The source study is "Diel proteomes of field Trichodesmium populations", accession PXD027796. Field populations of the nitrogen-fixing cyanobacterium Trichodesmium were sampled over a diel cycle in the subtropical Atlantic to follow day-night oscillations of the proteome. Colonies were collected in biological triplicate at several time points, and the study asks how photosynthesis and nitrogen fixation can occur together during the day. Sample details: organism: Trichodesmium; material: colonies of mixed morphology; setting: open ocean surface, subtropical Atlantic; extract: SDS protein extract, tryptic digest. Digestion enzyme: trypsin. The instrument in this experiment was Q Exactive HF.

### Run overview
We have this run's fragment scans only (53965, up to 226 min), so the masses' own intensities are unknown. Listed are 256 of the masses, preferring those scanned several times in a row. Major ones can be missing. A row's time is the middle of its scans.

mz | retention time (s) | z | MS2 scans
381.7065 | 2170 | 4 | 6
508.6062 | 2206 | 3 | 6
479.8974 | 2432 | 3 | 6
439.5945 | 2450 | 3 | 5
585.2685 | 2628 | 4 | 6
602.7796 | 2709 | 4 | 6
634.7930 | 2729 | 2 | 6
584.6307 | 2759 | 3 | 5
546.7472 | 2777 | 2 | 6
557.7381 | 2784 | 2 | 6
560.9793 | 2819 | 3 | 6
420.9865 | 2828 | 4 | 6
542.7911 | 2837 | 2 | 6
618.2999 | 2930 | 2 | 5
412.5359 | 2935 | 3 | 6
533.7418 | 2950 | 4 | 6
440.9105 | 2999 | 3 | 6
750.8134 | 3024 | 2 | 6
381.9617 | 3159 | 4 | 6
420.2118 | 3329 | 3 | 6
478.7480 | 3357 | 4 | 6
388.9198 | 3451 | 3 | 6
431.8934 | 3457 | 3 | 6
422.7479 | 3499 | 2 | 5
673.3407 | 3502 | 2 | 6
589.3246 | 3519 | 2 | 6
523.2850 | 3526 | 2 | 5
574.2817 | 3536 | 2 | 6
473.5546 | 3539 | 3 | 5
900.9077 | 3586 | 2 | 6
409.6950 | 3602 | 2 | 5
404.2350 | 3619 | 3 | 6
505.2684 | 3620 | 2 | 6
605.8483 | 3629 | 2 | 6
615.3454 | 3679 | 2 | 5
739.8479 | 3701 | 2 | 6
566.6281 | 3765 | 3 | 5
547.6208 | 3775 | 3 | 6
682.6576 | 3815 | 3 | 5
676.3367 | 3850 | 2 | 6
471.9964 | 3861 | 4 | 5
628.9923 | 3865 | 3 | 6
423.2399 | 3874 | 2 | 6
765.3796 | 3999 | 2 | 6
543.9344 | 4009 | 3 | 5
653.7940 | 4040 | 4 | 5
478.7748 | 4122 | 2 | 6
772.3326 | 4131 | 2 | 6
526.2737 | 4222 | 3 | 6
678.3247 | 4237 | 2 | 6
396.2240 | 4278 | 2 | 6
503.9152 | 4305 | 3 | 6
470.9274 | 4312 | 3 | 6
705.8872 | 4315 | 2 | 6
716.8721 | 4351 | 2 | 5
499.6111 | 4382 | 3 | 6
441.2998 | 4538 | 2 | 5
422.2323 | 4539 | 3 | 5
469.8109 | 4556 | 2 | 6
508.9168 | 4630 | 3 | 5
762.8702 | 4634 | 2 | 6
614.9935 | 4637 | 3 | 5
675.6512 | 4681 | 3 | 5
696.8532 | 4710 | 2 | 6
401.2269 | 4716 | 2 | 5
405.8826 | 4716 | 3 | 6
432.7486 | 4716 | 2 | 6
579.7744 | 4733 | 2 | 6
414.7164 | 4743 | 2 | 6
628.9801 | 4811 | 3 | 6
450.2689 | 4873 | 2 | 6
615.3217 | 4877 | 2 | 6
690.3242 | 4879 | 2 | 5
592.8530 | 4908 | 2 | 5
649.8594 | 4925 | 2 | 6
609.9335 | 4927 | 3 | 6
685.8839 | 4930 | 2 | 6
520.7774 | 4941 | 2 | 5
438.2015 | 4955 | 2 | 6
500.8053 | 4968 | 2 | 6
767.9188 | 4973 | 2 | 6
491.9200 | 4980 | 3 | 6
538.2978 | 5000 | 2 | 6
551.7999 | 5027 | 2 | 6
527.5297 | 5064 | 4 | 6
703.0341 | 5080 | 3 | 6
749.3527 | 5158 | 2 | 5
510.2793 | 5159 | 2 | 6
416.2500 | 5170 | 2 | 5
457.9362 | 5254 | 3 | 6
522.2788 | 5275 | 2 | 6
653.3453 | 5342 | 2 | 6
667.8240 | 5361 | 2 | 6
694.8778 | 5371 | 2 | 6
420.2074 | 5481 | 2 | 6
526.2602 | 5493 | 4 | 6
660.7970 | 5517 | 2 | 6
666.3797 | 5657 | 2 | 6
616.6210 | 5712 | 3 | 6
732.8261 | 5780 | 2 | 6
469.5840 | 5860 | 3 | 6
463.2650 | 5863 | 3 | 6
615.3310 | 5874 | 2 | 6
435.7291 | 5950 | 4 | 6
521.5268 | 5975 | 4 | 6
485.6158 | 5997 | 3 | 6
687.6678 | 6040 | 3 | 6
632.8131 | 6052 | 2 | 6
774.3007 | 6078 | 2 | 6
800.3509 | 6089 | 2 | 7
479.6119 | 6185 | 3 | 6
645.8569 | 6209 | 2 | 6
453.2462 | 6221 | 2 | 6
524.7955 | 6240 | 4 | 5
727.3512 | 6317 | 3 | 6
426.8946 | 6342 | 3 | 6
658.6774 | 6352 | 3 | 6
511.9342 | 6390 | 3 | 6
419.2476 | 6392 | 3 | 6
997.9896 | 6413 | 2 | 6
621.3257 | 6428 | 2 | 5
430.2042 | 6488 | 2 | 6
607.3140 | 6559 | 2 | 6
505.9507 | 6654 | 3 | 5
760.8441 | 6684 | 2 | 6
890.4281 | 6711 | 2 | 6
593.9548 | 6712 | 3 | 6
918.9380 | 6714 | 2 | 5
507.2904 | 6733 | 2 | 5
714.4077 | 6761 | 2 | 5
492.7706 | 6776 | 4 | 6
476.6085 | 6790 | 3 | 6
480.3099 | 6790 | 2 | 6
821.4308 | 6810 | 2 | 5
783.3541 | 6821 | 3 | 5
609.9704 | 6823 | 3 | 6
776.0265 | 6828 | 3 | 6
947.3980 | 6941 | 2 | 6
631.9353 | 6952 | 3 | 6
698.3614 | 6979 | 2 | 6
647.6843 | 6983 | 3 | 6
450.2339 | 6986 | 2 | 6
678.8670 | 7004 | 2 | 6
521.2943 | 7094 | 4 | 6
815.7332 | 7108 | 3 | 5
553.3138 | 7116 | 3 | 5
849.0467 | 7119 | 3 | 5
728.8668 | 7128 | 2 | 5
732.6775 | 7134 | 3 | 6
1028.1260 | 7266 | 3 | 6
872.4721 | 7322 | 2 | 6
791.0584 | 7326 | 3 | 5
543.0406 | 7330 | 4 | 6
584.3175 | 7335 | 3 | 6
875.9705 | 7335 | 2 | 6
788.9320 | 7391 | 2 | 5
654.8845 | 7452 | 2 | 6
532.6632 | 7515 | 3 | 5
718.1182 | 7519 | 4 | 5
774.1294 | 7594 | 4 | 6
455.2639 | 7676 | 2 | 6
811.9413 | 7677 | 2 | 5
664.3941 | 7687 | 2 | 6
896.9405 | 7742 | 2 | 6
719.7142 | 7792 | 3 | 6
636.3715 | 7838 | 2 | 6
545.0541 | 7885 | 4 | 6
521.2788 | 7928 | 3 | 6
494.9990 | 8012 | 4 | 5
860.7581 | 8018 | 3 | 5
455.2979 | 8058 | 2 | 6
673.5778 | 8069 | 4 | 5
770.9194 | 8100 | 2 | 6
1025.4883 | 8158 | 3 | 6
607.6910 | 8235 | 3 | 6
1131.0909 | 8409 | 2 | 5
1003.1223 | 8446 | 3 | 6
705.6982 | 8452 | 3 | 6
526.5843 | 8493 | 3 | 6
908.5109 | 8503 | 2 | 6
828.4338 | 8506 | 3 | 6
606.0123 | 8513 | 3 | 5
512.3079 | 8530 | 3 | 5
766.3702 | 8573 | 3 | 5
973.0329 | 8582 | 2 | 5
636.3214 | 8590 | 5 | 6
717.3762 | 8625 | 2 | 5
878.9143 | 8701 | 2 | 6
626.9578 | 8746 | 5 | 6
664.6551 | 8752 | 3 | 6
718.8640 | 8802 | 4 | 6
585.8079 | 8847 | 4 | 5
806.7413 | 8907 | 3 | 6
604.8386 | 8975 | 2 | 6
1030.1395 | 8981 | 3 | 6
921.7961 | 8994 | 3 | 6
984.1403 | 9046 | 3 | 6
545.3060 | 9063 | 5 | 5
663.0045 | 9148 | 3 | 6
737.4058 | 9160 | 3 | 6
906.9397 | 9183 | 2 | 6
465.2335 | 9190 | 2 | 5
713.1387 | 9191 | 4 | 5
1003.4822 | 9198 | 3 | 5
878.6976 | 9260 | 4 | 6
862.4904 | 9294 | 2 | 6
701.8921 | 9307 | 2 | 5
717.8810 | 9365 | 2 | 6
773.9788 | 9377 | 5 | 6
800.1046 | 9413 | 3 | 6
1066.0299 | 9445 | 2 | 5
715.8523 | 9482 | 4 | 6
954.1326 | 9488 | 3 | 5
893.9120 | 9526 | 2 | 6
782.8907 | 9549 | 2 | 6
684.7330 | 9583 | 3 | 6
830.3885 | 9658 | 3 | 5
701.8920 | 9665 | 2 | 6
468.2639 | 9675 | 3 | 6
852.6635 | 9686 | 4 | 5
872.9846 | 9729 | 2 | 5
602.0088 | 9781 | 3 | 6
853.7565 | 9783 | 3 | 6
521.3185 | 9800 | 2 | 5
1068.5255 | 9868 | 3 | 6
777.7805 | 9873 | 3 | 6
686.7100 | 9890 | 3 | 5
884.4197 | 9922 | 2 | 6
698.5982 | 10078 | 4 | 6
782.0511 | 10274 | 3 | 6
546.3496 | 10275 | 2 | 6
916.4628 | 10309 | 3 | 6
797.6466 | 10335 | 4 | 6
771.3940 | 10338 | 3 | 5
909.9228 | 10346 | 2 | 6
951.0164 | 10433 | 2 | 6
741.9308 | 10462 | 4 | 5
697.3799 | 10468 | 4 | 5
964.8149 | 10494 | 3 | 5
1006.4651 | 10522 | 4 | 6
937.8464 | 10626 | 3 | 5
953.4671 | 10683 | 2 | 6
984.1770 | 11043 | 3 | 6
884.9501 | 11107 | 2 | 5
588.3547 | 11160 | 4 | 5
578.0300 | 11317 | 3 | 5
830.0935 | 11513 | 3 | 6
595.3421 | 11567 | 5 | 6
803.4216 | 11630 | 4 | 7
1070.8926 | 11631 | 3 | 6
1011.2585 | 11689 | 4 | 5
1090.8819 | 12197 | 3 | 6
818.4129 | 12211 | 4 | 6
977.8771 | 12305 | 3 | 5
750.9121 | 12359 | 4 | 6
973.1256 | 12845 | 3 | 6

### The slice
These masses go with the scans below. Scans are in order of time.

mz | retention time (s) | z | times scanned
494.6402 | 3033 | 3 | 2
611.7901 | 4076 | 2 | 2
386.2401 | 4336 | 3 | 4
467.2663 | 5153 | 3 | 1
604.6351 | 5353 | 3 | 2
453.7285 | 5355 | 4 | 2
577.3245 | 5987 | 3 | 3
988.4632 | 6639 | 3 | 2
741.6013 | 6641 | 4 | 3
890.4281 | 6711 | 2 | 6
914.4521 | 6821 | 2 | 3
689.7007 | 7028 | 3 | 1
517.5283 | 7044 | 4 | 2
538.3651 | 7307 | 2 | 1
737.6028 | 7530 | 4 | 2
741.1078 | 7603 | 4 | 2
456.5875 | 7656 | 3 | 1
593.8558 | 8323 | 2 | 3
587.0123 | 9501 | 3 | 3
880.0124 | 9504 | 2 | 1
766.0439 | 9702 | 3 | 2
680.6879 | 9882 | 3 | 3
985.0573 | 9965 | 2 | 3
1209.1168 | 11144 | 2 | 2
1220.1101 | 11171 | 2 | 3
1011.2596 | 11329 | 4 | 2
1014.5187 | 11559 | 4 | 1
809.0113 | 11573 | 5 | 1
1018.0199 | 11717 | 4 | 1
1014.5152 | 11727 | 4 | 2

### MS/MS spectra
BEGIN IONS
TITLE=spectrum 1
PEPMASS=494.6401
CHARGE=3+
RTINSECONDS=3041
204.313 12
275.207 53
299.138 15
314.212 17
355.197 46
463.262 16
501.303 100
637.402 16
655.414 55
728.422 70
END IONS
Interpreted peaks: 501.303 (y4), 728.422 (y6 +NL), 655.414 (b6), 355.197 (y3-H2O), 637.402 (b6-H2O)
Matches:
#1 ATQKLIVNLKPEK [90%]

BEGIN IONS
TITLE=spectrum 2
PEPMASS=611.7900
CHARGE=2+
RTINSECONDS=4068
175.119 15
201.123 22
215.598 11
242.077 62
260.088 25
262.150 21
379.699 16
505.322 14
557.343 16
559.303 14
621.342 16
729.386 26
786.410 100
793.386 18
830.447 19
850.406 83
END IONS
Interpreted peaks: 175.119 (y1 +R), 262.150 (y2 +S), 621.342 (y5 +M(ox)VI), 793.386 (y7 +GD), 850.406 (y8 +G), 260.088 (b3 +GSD), 557.343 (y5-CH4SO), 729.386 (y7-CH4SO), 786.410 (y8-CH4SO), 242.077 (b3-H2O), 201.123 (int IS)
Matches:
#1 GSDLGGDM(ox)VISR [95%]

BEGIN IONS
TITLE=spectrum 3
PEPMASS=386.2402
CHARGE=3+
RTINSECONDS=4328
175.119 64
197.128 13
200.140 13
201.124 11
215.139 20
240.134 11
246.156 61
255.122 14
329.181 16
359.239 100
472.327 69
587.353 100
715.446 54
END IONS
Interpreted peaks: 175.119 (y1 +R), 246.156 (y2 +A), 359.239 (y3 +L), 472.327 (y4 +L), 587.353 (y5 +D), 715.446 (y6 +K), 200.140 (b2 +AK), 329.181 (b3 +E)
Matches:
#1 AKEIKDLLAR [99%]

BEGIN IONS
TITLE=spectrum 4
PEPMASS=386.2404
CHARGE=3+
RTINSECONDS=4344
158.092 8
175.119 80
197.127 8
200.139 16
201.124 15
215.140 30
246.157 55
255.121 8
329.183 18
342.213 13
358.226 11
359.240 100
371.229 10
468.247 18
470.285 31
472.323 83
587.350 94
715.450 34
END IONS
Same precursor as scan 3 and at about the same time. Shared peaks include scan 3's b2, b3, y1, y2, y3, y4, y5 and y6.
Interpreted peaks: 175.119 (y1 +R), 246.157 (y2 +A), 359.240 (y3 +L), 472.323 (y4 +L), 587.350 (y5 +D), 715.450 (y6 +K), 358.226 (y6++), 200.139 (b2 +AK), 329.183 (b3 +E), 158.092 (y1-NH3), 342.213 (y3-NH3), 470.285 (y8-H2O++), 371.229 (int KEI)
Matches:
#1 AKEIKDLLAR [99%]

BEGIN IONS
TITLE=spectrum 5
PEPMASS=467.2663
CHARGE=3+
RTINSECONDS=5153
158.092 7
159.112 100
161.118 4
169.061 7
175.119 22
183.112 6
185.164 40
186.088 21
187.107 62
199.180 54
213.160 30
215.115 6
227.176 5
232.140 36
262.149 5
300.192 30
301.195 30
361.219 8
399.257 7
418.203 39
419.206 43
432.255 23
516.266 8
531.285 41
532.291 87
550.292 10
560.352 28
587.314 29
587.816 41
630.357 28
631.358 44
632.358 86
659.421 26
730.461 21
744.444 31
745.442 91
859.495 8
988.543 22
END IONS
Interpreted peaks: 175.119 (y1 +R), 262.149 (y2 +S), 361.219 (y3 +V), 432.255 (y4 +A), 560.352 (y5 +K), 659.421 (y6 +V), 730.461 (y7 +A), 859.495 (y8 +E), 988.543 (y9 +E), 587.314 (y11++ +GQ), 227.176 (b2 +LI), 158.092 (y1-NH3), 550.292 (y10-NH3++), 199.180 (a2), 587.816 (y11++ M+1)
Matches:
#1 LIGQEEAVKAVSR [99%]

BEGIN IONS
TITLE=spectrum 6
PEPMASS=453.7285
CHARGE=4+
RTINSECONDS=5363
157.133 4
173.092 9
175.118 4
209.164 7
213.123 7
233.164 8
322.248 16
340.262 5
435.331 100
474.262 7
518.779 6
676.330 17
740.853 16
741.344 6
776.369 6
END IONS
Interpreted peaks: 175.118 (y1 +R), 474.262 (y4 +EVA), 518.779 (y8++), 676.330 (y11++ +EAD), 740.853 (y12++ +E), 776.369 (y13++ +A), 233.164 (a2)
Matches:
#1 FLAEEADRKYDEVAR [90%]

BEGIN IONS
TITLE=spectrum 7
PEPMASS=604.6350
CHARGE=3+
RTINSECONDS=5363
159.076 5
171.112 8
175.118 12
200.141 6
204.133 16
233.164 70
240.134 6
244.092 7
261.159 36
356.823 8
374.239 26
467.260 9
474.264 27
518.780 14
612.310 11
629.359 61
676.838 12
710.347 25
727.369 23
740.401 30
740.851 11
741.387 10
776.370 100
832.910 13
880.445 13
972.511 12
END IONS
The same neutral mass as scan 6, in a different charge state and at about the same time. Recurring here: that scan's y1, y4, y8++, y12++ and y13++.
Interpreted peaks: 175.118 (y1 +R), 474.264 (y4 +EVA), 880.445 (y7 +KYD), 518.780 (y8++ +R), 740.851 (y12++), 776.370 (y13++ +A), 832.910 (y14++ +L), 261.159 (b2 +FL), 612.310 (b10++), 233.164 (a2), 171.112 (int VA)
Matches:
#1 FLAEEADRKYDEVAR [99%]
Likely co-fragmented peptide: DQKLGANIGSAQGPTGLGK, charge 3, m/z 604.66; its peaks: 204.133 (y2), 244.092 (b2), 374.239 (y4), 629.359 (y7), 727.369 (b7), 972.511 (y11)

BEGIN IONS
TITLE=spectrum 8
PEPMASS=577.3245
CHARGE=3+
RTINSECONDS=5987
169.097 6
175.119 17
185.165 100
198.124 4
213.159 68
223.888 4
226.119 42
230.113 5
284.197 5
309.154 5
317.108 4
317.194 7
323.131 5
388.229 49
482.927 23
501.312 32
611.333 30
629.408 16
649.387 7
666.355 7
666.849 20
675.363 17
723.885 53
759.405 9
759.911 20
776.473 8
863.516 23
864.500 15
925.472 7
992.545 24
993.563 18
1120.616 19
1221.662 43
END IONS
Interpreted peaks: 175.119 (y1 +R), 317.194 (y3 +AA), 388.229 (y4 +A), 501.312 (y5 +I), 629.408 (y6 +K), 776.473 (y7 +F), 863.516 (y8 +S), 992.545 (y9 +E), 1120.616 (y10 +Q), 1221.662 (y11 +T), 611.333 (y11++), 675.363 (y12++ +Q), 723.885 (y13++ +P), 482.927 (y13+++), 759.405 (y14++ +A), 213.159 (b2 +VI), 284.197 (b3 +A), 666.355 (y12-H2O++), 666.849 (y12-NH3++), 185.165 (a2), 169.097 (int AP), 198.124 (int PQ-CO), 226.119 (int PQ), 230.113 (int QT)
Matches:
#1 VIAPQTQESFKIAAAR [99%]

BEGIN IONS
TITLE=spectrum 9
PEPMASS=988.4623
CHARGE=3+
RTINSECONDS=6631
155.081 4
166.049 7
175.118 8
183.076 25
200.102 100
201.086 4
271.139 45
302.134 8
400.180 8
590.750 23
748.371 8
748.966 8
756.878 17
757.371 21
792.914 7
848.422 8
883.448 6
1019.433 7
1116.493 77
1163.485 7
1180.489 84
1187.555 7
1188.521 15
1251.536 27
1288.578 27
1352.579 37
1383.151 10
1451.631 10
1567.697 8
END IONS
Interpreted peaks: 175.118 (y1 +R), 1180.489 (y9), 590.750 (y9++), 1251.536 (y10 +A), 1352.579 (y11 +T), 1451.631 (y12 +V), 200.102 (b2 +AQ), 271.139 (b3 +A), 400.180 (b4 +E), 756.878 (b14++), 1116.493 (y9-CH4SO), 1288.578 (y11-CH4SO), 183.076 (b2-NH3), 848.422 (b16-NH3++), 883.448 (b17-H2O++), 201.086 (int AE), 302.134 (int AET)
Matches:
#1 AQAETGEIKGHYLNVTAPTC(cam)EEM(ox)LER [90%]

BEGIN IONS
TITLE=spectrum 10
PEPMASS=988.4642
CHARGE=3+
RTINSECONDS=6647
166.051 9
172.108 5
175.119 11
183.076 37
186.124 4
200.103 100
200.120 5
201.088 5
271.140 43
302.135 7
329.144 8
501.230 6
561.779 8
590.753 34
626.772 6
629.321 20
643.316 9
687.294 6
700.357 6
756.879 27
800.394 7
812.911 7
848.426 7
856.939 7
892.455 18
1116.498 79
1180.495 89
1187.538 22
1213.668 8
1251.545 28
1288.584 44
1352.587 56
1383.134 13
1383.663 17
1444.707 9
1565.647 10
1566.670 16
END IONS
Same precursor as scan 9 and at about the same time. Recurring here: scan 9's b2, b3, b14++, y1, y9, y9++, y10 and y11.
Interpreted peaks: 175.119 (y1 +R), 1180.495 (y9), 590.753 (y9++), 1251.545 (y10 +A), 1352.587 (y11 +T), 200.103 (b2 +AQ), 271.140 (b3 +A), 501.230 (b5 +ET), 687.294 (b7 +GE), 800.394 (b8 +I), 561.779 (b11++ +KGH), 643.316 (b12++ +Y), 756.879 (b14++ +LN), 856.939 (b16++ +VT), 892.455 (b17++ +A), 200.120 (y3-H2O++), 1116.498 (y9-CH4SO), 1187.538 (y10-CH4SO), 1288.584 (y11-CH4SO), 183.076 (b2-NH3), 848.426 (b16-NH3++), 172.108 (a2), 186.124 (int KG), 201.088 (int AE), 302.135 (int AET), 329.144 (int QAE)
Matches:
#1 AQAETGEIKGHYLNVTAPTC(cam)EEM(ox)LER [90%]

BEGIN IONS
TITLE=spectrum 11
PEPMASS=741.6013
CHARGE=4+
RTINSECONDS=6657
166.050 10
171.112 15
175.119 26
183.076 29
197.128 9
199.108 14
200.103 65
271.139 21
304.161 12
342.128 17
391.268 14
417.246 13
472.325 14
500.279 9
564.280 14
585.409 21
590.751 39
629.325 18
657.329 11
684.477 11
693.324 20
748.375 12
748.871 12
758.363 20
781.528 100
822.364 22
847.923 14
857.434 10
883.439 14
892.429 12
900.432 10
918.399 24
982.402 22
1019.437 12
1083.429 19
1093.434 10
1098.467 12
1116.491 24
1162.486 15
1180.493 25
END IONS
The same neutral mass as scan 10, in a different charge state and at about the same time. Recurring here: scan 10's b2, b3, y1, y9 and y9++.
Interpreted peaks: 175.119 (y1 +R), 304.161 (y2 +E), 417.246 (y3 +L), 564.280 (y4 +M(ox)), 693.324 (y5 +E), 822.364 (y6 +E), 982.402 (y7 +C(cam)), 1180.493 (y9 +PT), 590.751 (y9++), 200.103 (b2 +AQ), 271.139 (b3 +A), 500.279 (y4-CH4SO), 629.325 (y5-CH4SO), 758.363 (y6-CH4SO), 918.399 (y7-CH4SO), 1019.437 (y8-CH4SO), 1116.491 (y9-CH4SO), 1162.486 (y9-H2O), 183.076 (b2-NH3), 847.923 (b16-H2O++), 883.439 (b17-H2O++), 171.112 (int PT-CO), 199.108 (int PT)
Matches:
#1 AQAETGEIKGHYLNVTAPTC(cam)EEM(ox)LER [90%]

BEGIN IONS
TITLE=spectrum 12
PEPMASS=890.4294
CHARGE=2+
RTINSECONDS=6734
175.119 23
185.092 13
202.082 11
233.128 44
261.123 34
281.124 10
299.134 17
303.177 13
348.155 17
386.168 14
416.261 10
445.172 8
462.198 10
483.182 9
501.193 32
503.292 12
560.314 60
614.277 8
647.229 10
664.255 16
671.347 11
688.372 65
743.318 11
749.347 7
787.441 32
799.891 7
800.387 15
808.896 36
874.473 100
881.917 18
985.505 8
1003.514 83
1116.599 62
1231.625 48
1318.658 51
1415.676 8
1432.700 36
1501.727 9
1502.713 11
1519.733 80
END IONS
Interpreted peaks: no ion series assigned
Matches: no reliable match

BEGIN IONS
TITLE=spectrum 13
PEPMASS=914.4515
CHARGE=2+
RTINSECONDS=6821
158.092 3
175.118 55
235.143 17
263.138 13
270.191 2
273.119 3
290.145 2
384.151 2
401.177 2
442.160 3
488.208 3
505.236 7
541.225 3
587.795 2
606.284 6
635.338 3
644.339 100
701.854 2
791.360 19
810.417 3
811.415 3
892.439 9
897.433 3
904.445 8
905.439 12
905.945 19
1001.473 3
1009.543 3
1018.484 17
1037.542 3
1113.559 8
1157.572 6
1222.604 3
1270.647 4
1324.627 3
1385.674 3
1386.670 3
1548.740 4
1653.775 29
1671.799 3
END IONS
Interpreted peaks: 175.118 (y1 +R), 290.145 (y2 +D), 505.236 (y4 +SQ), 606.284 (y5 +T), 791.360 (y7 +GQ), 904.445 (y8 +L), 1018.484 (y9 +N), 587.795 (y10++ +R), 644.339 (y11++ +L), 701.854 (y12++ +D), 263.138 (b2 +VY), 541.225 (b4 +YD), 810.417 (b6 +LR), 1037.542 (b8 +NL), 1222.604 (b10 +GQ), 1653.775 (b14), 158.092 (y1-NH3), 273.119 (y2-NH3), 401.177 (y3-NH3), 488.208 (y4-NH3), 1001.473 (y9-NH3), 1157.572 (y10-NH3), 1270.647 (y11-NH3), 635.338 (y11-H2O++), 1385.674 (y12-NH3), 1548.740 (y13-NH3), 235.143 (a2), 1009.543 (a8), 905.439 (prec-H2O++), 905.945 (prec-NH3++), 270.191 (int LR), 442.160 (int YYD), 811.415 (b6 M+1), 1386.670 (y12-NH3 M+1)
Matches:
#1 VYYDLRNLGQTSQDR [99%]

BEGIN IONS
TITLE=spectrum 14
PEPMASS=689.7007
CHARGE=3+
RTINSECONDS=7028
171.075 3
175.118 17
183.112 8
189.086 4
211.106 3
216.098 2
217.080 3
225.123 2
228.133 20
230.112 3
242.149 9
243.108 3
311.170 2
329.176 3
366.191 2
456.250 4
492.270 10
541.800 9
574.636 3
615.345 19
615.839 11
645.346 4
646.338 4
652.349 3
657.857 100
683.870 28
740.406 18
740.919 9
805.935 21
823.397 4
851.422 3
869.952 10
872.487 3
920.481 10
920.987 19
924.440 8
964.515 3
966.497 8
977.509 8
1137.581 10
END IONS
Interpreted peaks: 175.118 (y1 +R), 615.345 (y5), 492.270 (y8++ +PRD), 541.800 (y9++ +V), 683.870 (y11++ +HF), 740.406 (y12++ +I), 805.935 (y13++ +M), 869.952 (y14++ +Q), 920.481 (y15++ +T), 977.509 (y16++ +N), 228.133 (b2 +LN), 329.176 (b3 +T), 966.497 (y8-NH3), 211.106 (b2-NH3), 311.170 (b3-H2O), 216.098 (int NT), 230.112 (int TQ), 920.987 (y15++ M+1)
Matches:
#1 LNTQMIHFVPRDNVVQR [99%]

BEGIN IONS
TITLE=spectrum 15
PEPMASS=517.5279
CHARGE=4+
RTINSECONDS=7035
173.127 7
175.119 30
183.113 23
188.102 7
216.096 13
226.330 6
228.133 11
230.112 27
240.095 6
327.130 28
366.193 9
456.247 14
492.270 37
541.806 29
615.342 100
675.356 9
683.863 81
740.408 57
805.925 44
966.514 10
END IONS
The same neutral mass as scan 14, at another charge and at about the same time. Recurring here: that scan's b2, y1, y8++, y9++, y11++, y12++ and y13++.
Interpreted peaks: 175.119 (y1 +R), 492.270 (y8++), 541.806 (y9++ +V), 615.342 (y10++ +F), 683.863 (y11++ +H), 456.247 (y11+++), 740.408 (y12++ +I), 805.925 (y13++ +M), 228.133 (b2 +LN), 966.514 (y8-NH3), 675.356 (y11-NH3++), 188.102 (int NT-CO), 216.096 (int NT), 230.112 (int TQ)
Matches:
#1 LNTQMIHFVPRDNVVQR [99%]

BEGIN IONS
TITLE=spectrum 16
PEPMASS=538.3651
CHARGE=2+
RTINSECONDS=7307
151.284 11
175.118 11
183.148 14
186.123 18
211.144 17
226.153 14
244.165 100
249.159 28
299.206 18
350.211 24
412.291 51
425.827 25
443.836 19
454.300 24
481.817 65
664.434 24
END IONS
Interpreted peaks: 244.165 (y2 +PK), 454.300 (y4 +PI), 664.434 (y6 +PI), 481.817 (y9++ +GKL), 299.206 (b3 +IGK), 412.291 (b4 +L), 226.153 (y2-H2O), 183.148 (int LP-CO), 186.123 (int GK), 211.144 (int LP)
Matches:
#1 IGKLPIPIPK [99%]

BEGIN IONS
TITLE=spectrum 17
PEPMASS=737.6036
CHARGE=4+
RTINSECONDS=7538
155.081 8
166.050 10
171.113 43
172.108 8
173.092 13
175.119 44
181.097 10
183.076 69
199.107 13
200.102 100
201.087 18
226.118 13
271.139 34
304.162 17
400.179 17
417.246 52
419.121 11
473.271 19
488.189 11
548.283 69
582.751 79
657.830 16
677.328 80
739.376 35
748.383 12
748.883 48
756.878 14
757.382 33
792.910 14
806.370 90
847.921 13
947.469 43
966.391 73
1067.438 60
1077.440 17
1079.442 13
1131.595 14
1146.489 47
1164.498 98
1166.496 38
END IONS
Compared with scan 9, this peptide measures about 15.98 Da lighter. Shared peaks include scan 9's b2, b3, b4, b14++ and y1. Shifted by that mass, divided by the ion's charge: that scan's y9 to 1164.498, y9++ to 582.751.
Interpreted peaks: 175.119 (y1 +R), 304.162 (y2 +E), 417.246 (y3 +L), 548.283 (y4 +M), 677.328 (y5 +E), 806.370 (y6 +E), 966.391 (y7 +C(cam)), 1067.438 (y8 +T), 1164.498 (y9 +P), 582.751 (y9++), 200.102 (b2 +AQ), 271.139 (b3 +A), 400.179 (b4 +E), 756.878 (b14++), 1146.489 (y9-H2O), 183.076 (b2-NH3), 847.921 (b16-H2O++), 172.108 (a2), 155.081 (int TA-H2O), 171.113 (int PT-CO), 173.092 (int TA), 181.097 (int PT-H2O), 199.107 (int PT), 201.087 (int AE), 419.121 (int C(cam)EE)
Matches:
#1 AQAETGEIKGHYLNVTAPTC(cam)EEMLER [99%]

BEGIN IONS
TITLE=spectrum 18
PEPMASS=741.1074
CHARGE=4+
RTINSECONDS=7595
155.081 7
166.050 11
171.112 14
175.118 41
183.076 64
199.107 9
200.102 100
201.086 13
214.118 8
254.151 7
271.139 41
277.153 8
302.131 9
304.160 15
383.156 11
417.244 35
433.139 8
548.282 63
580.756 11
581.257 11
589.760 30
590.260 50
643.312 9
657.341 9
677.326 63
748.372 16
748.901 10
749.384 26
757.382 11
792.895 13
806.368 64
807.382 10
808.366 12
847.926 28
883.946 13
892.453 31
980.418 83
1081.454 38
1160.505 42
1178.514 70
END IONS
Interpreted peaks: 175.118 (y1 +R), 304.160 (y2 +E), 417.244 (y3 +L), 548.282 (y4 +M), 677.326 (y5 +E), 806.368 (y6 +E), 980.418 (y7 +C(pam)), 1081.454 (y8 +T), 1178.514 (y9 +P), 589.760 (y9++), 200.102 (b2 +AQ), 271.139 (b3 +A), 643.312 (b12++), 892.453 (b17++), 1160.505 (y9-H2O), 580.756 (y9-H2O++), 183.076 (b2-NH3), 383.156 (b4-NH3), 847.926 (b16-H2O++), 171.112 (int PT-CO), 199.107 (int PT), 201.086 (int AE), 214.118 (int NV), 277.153 (int YL), 302.131 (int AET), 433.139 (int C(pam)EE), 581.257 (y9-H2O++ M+1)
Matches:
#1 AQAETGEIKGHYLNVTAPTC(pam)EEMLER [40%]

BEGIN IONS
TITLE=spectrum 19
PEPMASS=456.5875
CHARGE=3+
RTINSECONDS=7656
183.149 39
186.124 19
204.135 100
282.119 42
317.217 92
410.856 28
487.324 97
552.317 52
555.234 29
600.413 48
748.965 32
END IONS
Interpreted peaks: 204.135 (y2 +GK), 317.217 (y3 +L), 487.324 (y5 +GI), 600.413 (y6 +I), 282.119 (b3 +SGH), 555.234 (b5 +IC(cam)), 186.124 (y2-H2O)
Matches:
#1 SGHIC(cam)NVIGILGK [99%]

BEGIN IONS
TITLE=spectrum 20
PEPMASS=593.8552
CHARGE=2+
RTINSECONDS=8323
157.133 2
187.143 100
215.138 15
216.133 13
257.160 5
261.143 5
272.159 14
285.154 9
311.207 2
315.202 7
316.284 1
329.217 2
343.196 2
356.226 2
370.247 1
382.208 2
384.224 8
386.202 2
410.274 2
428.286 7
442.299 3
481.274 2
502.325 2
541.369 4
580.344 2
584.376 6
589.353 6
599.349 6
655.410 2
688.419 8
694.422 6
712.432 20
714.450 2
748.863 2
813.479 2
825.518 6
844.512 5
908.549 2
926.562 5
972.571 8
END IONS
Interpreted peaks: 261.143 (y2 +IE), 502.325 (y4 +KI), 589.353 (y5 +S), 688.419 (y6 +V), 844.512 (y8 +GV), 972.571 (y10 +GA), 215.138 (b2 +TI), 272.159 (b3 +G), 343.196 (b4 +A), 813.479 (b9), 926.562 (b10 +I), 382.208 (b5-H2O), 481.274 (b6-H2O), 580.344 (b7-H2O), 908.549 (b10-H2O), 187.143 (a2), 315.202 (a4), 216.133 (int SK), 285.154 (int GAGV), 311.207 (int SKI-H2O), 329.217 (int SKI), 428.286 (int VSKI), 442.299 (int SKII)
Matches:
#1 TIGAGVVSKIIE [99%]

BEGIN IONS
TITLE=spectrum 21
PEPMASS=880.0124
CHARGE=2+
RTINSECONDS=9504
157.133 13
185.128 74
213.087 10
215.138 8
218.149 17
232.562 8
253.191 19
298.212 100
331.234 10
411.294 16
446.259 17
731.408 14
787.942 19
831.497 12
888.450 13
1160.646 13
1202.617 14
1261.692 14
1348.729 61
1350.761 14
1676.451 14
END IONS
Interpreted peaks: 218.149 (y2 +AK), 331.234 (y3 +L), 446.259 (y4 +D), 1160.646 (y11), 1261.692 (y12 +T), 1348.729 (y13 +S), 731.408 (y14++ +L), 787.942 (y15++ +L), 185.128 (b2 +LA), 298.212 (b3 +L), 411.294 (b4 +L), 157.133 (a2)
Matches:
#1 LALLSTSDKTGLIDLAK [99%]

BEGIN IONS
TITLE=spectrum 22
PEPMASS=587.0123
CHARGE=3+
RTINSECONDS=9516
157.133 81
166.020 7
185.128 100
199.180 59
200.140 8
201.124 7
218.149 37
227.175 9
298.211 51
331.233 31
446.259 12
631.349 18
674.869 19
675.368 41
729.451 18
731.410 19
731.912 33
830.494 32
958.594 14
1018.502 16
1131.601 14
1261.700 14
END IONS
Same neutral mass as scan 21, at another charge and at about the same time. Recurring here: that scan's b2, b3, y2, y3, y4, y12 and y14++.
Interpreted peaks: 218.149 (y2 +AK), 331.233 (y3 +L), 446.259 (y4 +D), 729.451 (y7 +GLI), 830.494 (y8 +T), 958.594 (y9 +K), 1261.700 (y12 +TSD), 631.349 (y12++), 674.869 (y13++ +S), 731.410 (y14++ +L), 185.128 (b2 +LA), 298.211 (b3 +L), 200.140 (y2-H2O), 201.124 (y2-NH3), 157.133 (a2), 199.180 (int LL-CO), 227.175 (int LL), 731.912 (y14++ M+1)
Matches:
#1 LALLSTSDKTGLIDLAK [99%]

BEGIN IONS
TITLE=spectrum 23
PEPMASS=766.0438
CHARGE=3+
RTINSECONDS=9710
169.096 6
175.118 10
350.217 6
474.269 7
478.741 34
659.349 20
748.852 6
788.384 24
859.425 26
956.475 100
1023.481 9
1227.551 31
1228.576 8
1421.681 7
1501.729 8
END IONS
Interpreted peaks: 175.118 (y1 +R), 474.269 (y4 +AID), 659.349 (y6 +NA), 788.384 (y7 +E), 859.425 (y8 +A), 956.475 (y9 +P), 478.741 (y9++), 350.217 (b3 +VLH), 1023.481 (b9), 1227.551 (b11 +FG), 169.096 (int PA)
Matches:
#1 VLHPM(ox)GWDAFGLPAENAAIDR [90%]

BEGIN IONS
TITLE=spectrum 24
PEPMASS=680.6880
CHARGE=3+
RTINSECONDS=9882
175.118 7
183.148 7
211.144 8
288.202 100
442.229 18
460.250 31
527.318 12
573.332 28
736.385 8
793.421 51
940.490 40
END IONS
Interpreted peaks: 175.118 (y1 +R), 288.202 (y2 +L), 460.250 (y4 +GD), 573.332 (y5 +I), 736.385 (y6 +Y), 793.421 (y7 +G), 940.490 (y8 +F), 527.318 (b5), 183.148 (int PL-CO), 211.144 (int PL)
Matches:
#1 IKADVPLSEM(ox)FGYIGDLR [90%]

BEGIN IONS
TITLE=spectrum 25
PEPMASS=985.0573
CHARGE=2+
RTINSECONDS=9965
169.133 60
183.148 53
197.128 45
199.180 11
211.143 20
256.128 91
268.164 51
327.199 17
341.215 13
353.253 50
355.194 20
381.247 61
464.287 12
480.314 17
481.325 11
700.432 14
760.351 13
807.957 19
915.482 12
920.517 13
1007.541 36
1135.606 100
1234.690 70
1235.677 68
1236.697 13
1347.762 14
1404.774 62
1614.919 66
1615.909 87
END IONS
Interpreted peaks: 700.432 (y7), 920.517 (y9 +GY), 1007.541 (y10 +S), 1135.606 (y12 +GA), 1234.690 (y13 +V), 1347.762 (y14 +I), 1404.774 (y15 +G), 1614.919 (y17 +PI), 807.957 (y17++), 256.128 (b3 +SAP), 355.194 (b4 +V), 327.199 (a4), 169.133 (int PV-CO), 183.148 (int PI-CO), 197.128 (int PV), 211.143 (int PI), 268.164 (int APV), 341.215 (int VQL), 381.247 (int PIGI), 464.287 (int PVPIG), 480.314 (int PIGIV), 1615.909 (y17 M+1)
Matches:
#1 SAPVPIGIVGASGYGGVQLVK [90%]

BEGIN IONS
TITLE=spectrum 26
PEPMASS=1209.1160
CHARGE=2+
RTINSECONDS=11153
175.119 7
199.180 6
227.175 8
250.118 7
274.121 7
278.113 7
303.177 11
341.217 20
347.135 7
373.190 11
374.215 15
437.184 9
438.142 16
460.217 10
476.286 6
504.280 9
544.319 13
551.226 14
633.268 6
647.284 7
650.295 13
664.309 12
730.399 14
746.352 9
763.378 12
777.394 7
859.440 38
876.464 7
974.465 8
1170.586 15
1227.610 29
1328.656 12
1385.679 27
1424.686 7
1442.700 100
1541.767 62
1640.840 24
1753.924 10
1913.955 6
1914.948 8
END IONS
Interpreted peaks: 175.119 (y1 +R), 303.177 (y3 +GA), 374.215 (y4 +A), 544.319 (y6 +GI), 730.399 (y7 +W), 859.440 (y8 +E), 974.465 (y9 +D), 1170.586 (y11 +PV), 1227.610 (y12 +G), 1328.656 (y13 +T), 1385.679 (y14 +G), 1442.700 (y15 +G), 1541.767 (y16 +V), 1640.840 (y17 +V), 1753.924 (y18 +L), 1913.955 (y19 +C(cam)), 227.175 (b2 +LI), 341.217 (b3 +N), 504.280 (b4 +Y), 664.309 (b5 +C(cam)), 777.394 (b6 +L), 876.464 (b7 +V), 1424.686 (y15-H2O), 647.284 (b5-NH3), 199.180 (a2), 476.286 (a4), 250.118 (int NY-CO), 274.121 (int C(cam)L), 278.113 (int NY), 373.190 (int C(cam)LV), 437.184 (int YC(cam)L), 438.142 (int NYC(cam)), 551.226 (int INYC(cam)), 1914.948 (y19 M+1)
Matches:
#1 LINYC(cam)LVVGGTGPVDEWGIAGAR [99%]

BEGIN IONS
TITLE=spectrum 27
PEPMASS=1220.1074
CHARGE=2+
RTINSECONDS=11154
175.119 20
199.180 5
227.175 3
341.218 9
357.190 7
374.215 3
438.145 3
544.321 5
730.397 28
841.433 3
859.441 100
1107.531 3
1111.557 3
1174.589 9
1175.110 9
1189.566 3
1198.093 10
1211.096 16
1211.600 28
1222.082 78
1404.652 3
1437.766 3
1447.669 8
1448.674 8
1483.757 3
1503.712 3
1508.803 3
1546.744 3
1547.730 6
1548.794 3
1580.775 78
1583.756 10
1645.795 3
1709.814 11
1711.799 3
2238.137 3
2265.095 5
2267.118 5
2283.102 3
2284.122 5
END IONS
Interpreted peaks: 175.119 (y1 +R), 374.215 (y4 +AGA), 544.321 (y6 +GI), 730.397 (y7 +W), 859.441 (y8 +E), 227.175 (b2 +LI), 341.218 (b3 +N), 1580.775 (b15), 1709.814 (b16 +E), 2265.095 (b22), 357.190 (y4-NH3), 841.433 (y8-H2O), 1645.795 (y17-NH3), 199.180 (a2), 1211.096 (prec-H2O++), 1211.600 (prec-NH3++), 438.145 (int NYC(cam))
Matches:
#1 LINYC(cam)LVVGGTGPVDEWGIAGAR with a sodium ion in place of a proton (+21.982 Da); the site is not settled [40%]

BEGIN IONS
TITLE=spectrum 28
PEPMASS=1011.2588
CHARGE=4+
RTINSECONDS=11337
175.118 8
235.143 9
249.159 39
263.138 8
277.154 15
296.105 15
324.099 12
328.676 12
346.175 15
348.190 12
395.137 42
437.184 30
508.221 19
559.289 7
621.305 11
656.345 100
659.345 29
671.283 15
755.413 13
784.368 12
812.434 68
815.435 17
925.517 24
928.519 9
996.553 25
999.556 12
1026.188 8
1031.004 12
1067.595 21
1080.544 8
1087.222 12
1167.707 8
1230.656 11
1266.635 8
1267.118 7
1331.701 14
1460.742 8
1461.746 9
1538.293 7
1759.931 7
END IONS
Interpreted peaks: 175.118 (y1 +R), 559.289 (y6), 656.345 (y7 +P), 328.676 (y7++), 755.413 (y8 +V), 812.434 (y9 +G), 925.517 (y10 +L), 996.553 (y11 +A), 1067.595 (y12 +A), 1230.656 (y13 +Y), 1331.701 (y14 +T), 1460.742 (y15 +E), 1266.635 (y24++), 277.154 (b2 +YI), 437.184 (b3 +C(cam)), 671.283 (b5 +YA), 784.368 (b6 +L), 249.159 (a2), 296.105 (int C(cam)Y-CO), 324.099 (int C(cam)Y), 348.190 (int YAL), 395.137 (int C(cam)YA), 508.221 (int IC(cam)YA), 1461.746 (y15 M+1)
Matches:
#1 YIC(cam)YALLAGDASVLNDRC(cam)LN(deam)GLKETYAALGVPAGNAAR [60%]
#2 YIC(cam)YALLAGDASVLN(deam)DRC(cam)LNGLKETYAALGVPAGNAAR [10%]
Positional isomers that this scan does not fully resolve.

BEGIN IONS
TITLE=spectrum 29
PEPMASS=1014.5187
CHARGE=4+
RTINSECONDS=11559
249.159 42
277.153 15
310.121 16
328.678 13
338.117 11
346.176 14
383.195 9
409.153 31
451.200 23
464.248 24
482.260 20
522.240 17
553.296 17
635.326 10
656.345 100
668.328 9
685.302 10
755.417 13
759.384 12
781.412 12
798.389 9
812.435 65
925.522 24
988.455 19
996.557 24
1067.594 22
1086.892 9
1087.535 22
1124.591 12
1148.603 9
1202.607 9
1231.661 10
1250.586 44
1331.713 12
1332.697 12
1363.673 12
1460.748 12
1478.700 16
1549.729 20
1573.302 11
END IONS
Interpreted peaks: 656.345 (y7), 328.678 (y7++), 755.417 (y8 +V), 812.435 (y9 +G), 925.522 (y10 +L), 996.557 (y11 +A), 1067.594 (y12 +A), 1331.713 (y14 +TY), 1460.748 (y15 +E), 277.153 (b2 +YI), 451.200 (b3 +C(pam)), 685.302 (b5 +YA), 798.389 (b6 +L), 249.159 (a2), 310.121 (int C(pam)Y-CO), 338.117 (int C(pam)Y), 409.153 (int C(pam)YA), 522.240 (int IC(pam)YA)
Matches:
#1 YIC(pam)YALLAGDASVLNDRC(cam)LNGLKETYAALGVPAGNAAR [40%]

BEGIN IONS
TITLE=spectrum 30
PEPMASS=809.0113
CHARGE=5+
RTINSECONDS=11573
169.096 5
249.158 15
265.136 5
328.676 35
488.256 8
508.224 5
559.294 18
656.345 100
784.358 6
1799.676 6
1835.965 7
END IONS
Interpreted peaks: 488.256 (y5), 559.294 (y6 +A), 656.345 (y7 +P), 328.676 (y7++), 249.158 (a2), 169.096 (int PA), 508.224 (int IC(cam)YA)
Matches:
#1 YIC(cam)YALLAGDASVLNDRC(cam)LNGLKETYAALGVPAGNAAR [60%]

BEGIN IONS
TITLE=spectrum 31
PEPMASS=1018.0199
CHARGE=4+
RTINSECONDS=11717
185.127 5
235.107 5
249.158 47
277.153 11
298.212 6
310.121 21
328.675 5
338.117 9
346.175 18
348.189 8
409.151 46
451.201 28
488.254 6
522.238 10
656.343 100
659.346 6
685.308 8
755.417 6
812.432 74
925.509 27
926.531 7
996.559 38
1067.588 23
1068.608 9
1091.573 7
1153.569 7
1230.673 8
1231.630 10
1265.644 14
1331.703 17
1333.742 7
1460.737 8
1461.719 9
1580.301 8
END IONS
Interpreted peaks: no ion series assigned
Matches: no peptide assigned

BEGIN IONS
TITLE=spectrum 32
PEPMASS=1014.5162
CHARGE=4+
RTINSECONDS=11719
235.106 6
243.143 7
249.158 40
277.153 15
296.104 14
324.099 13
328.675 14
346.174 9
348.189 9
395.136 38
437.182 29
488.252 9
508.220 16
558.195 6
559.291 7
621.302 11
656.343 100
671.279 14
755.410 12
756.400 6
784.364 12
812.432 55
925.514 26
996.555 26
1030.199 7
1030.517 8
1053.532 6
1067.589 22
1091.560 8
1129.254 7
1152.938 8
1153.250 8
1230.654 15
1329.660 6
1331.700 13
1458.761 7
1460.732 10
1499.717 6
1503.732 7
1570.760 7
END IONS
Interpreted peaks: no ion series assigned
Matches: no reliable match

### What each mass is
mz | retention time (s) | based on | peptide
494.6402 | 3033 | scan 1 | ATQKLIVNLKPEK
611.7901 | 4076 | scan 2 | GSDLGGDM(ox)VISR
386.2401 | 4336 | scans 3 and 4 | AKEIKDLLAR
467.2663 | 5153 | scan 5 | LIGQEEAVKAVSR
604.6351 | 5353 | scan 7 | FLAEEADRKYDEVAR
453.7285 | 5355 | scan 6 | FLAEEADRKYDEVAR
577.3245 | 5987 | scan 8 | VIAPQTQESFKIAAAR
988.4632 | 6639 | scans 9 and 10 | AQAETGEIKGHYLNVTAPTC(cam)EEM(ox)LER
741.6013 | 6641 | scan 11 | AQAETGEIKGHYLNVTAPTC(cam)EEM(ox)LER
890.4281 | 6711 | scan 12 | unknown
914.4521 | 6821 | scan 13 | VYYDLRNLGQTSQDR
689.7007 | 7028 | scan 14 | LNTQMIHFVPRDNVVQR
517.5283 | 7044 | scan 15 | LNTQMIHFVPRDNVVQR
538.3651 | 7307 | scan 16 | IGKLPIPIPK
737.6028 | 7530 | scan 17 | AQAETGEIKGHYLNVTAPTC(cam)EEMLER
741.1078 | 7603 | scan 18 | AQAETGEIKGHYLNVTAPTC(pam)EEMLER (only a guess)
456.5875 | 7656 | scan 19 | SGHIC(cam)NVIGILGK
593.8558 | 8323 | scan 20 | TIGAGVVSKIIE
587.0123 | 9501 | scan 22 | LALLSTSDKTGLIDLAK
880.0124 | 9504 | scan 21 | LALLSTSDKTGLIDLAK
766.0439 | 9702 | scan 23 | VLHPM(ox)GWDAFGLPAENAAIDR
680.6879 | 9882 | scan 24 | IKADVPLSEM(ox)FGYIGDLR
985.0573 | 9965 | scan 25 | SAPVPIGIVGASGYGGVQLVK
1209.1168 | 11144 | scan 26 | LINYC(cam)LVVGGTGPVDEWGIAGAR
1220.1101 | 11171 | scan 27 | LINYC(cam)LVVGGTGPVDEWGIAGAR, carrying a sodium ion in place of a proton (+21.982 Da) at an undetermined site (only a guess)
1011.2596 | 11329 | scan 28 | YIC(cam)YALLAGDASVLNDRC(cam)LN(deam)GLKETYAALGVPAGNAAR (uncertain)
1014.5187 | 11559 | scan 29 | YIC(pam)YALLAGDASVLNDRC(cam)LNGLKETYAALGVPAGNAAR (only a guess)
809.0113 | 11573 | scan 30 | YIC(cam)YALLAGDASVLNDRC(cam)LNGLKETYAALGVPAGNAAR (uncertain)
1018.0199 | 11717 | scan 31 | unknown
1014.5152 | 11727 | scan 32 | unknown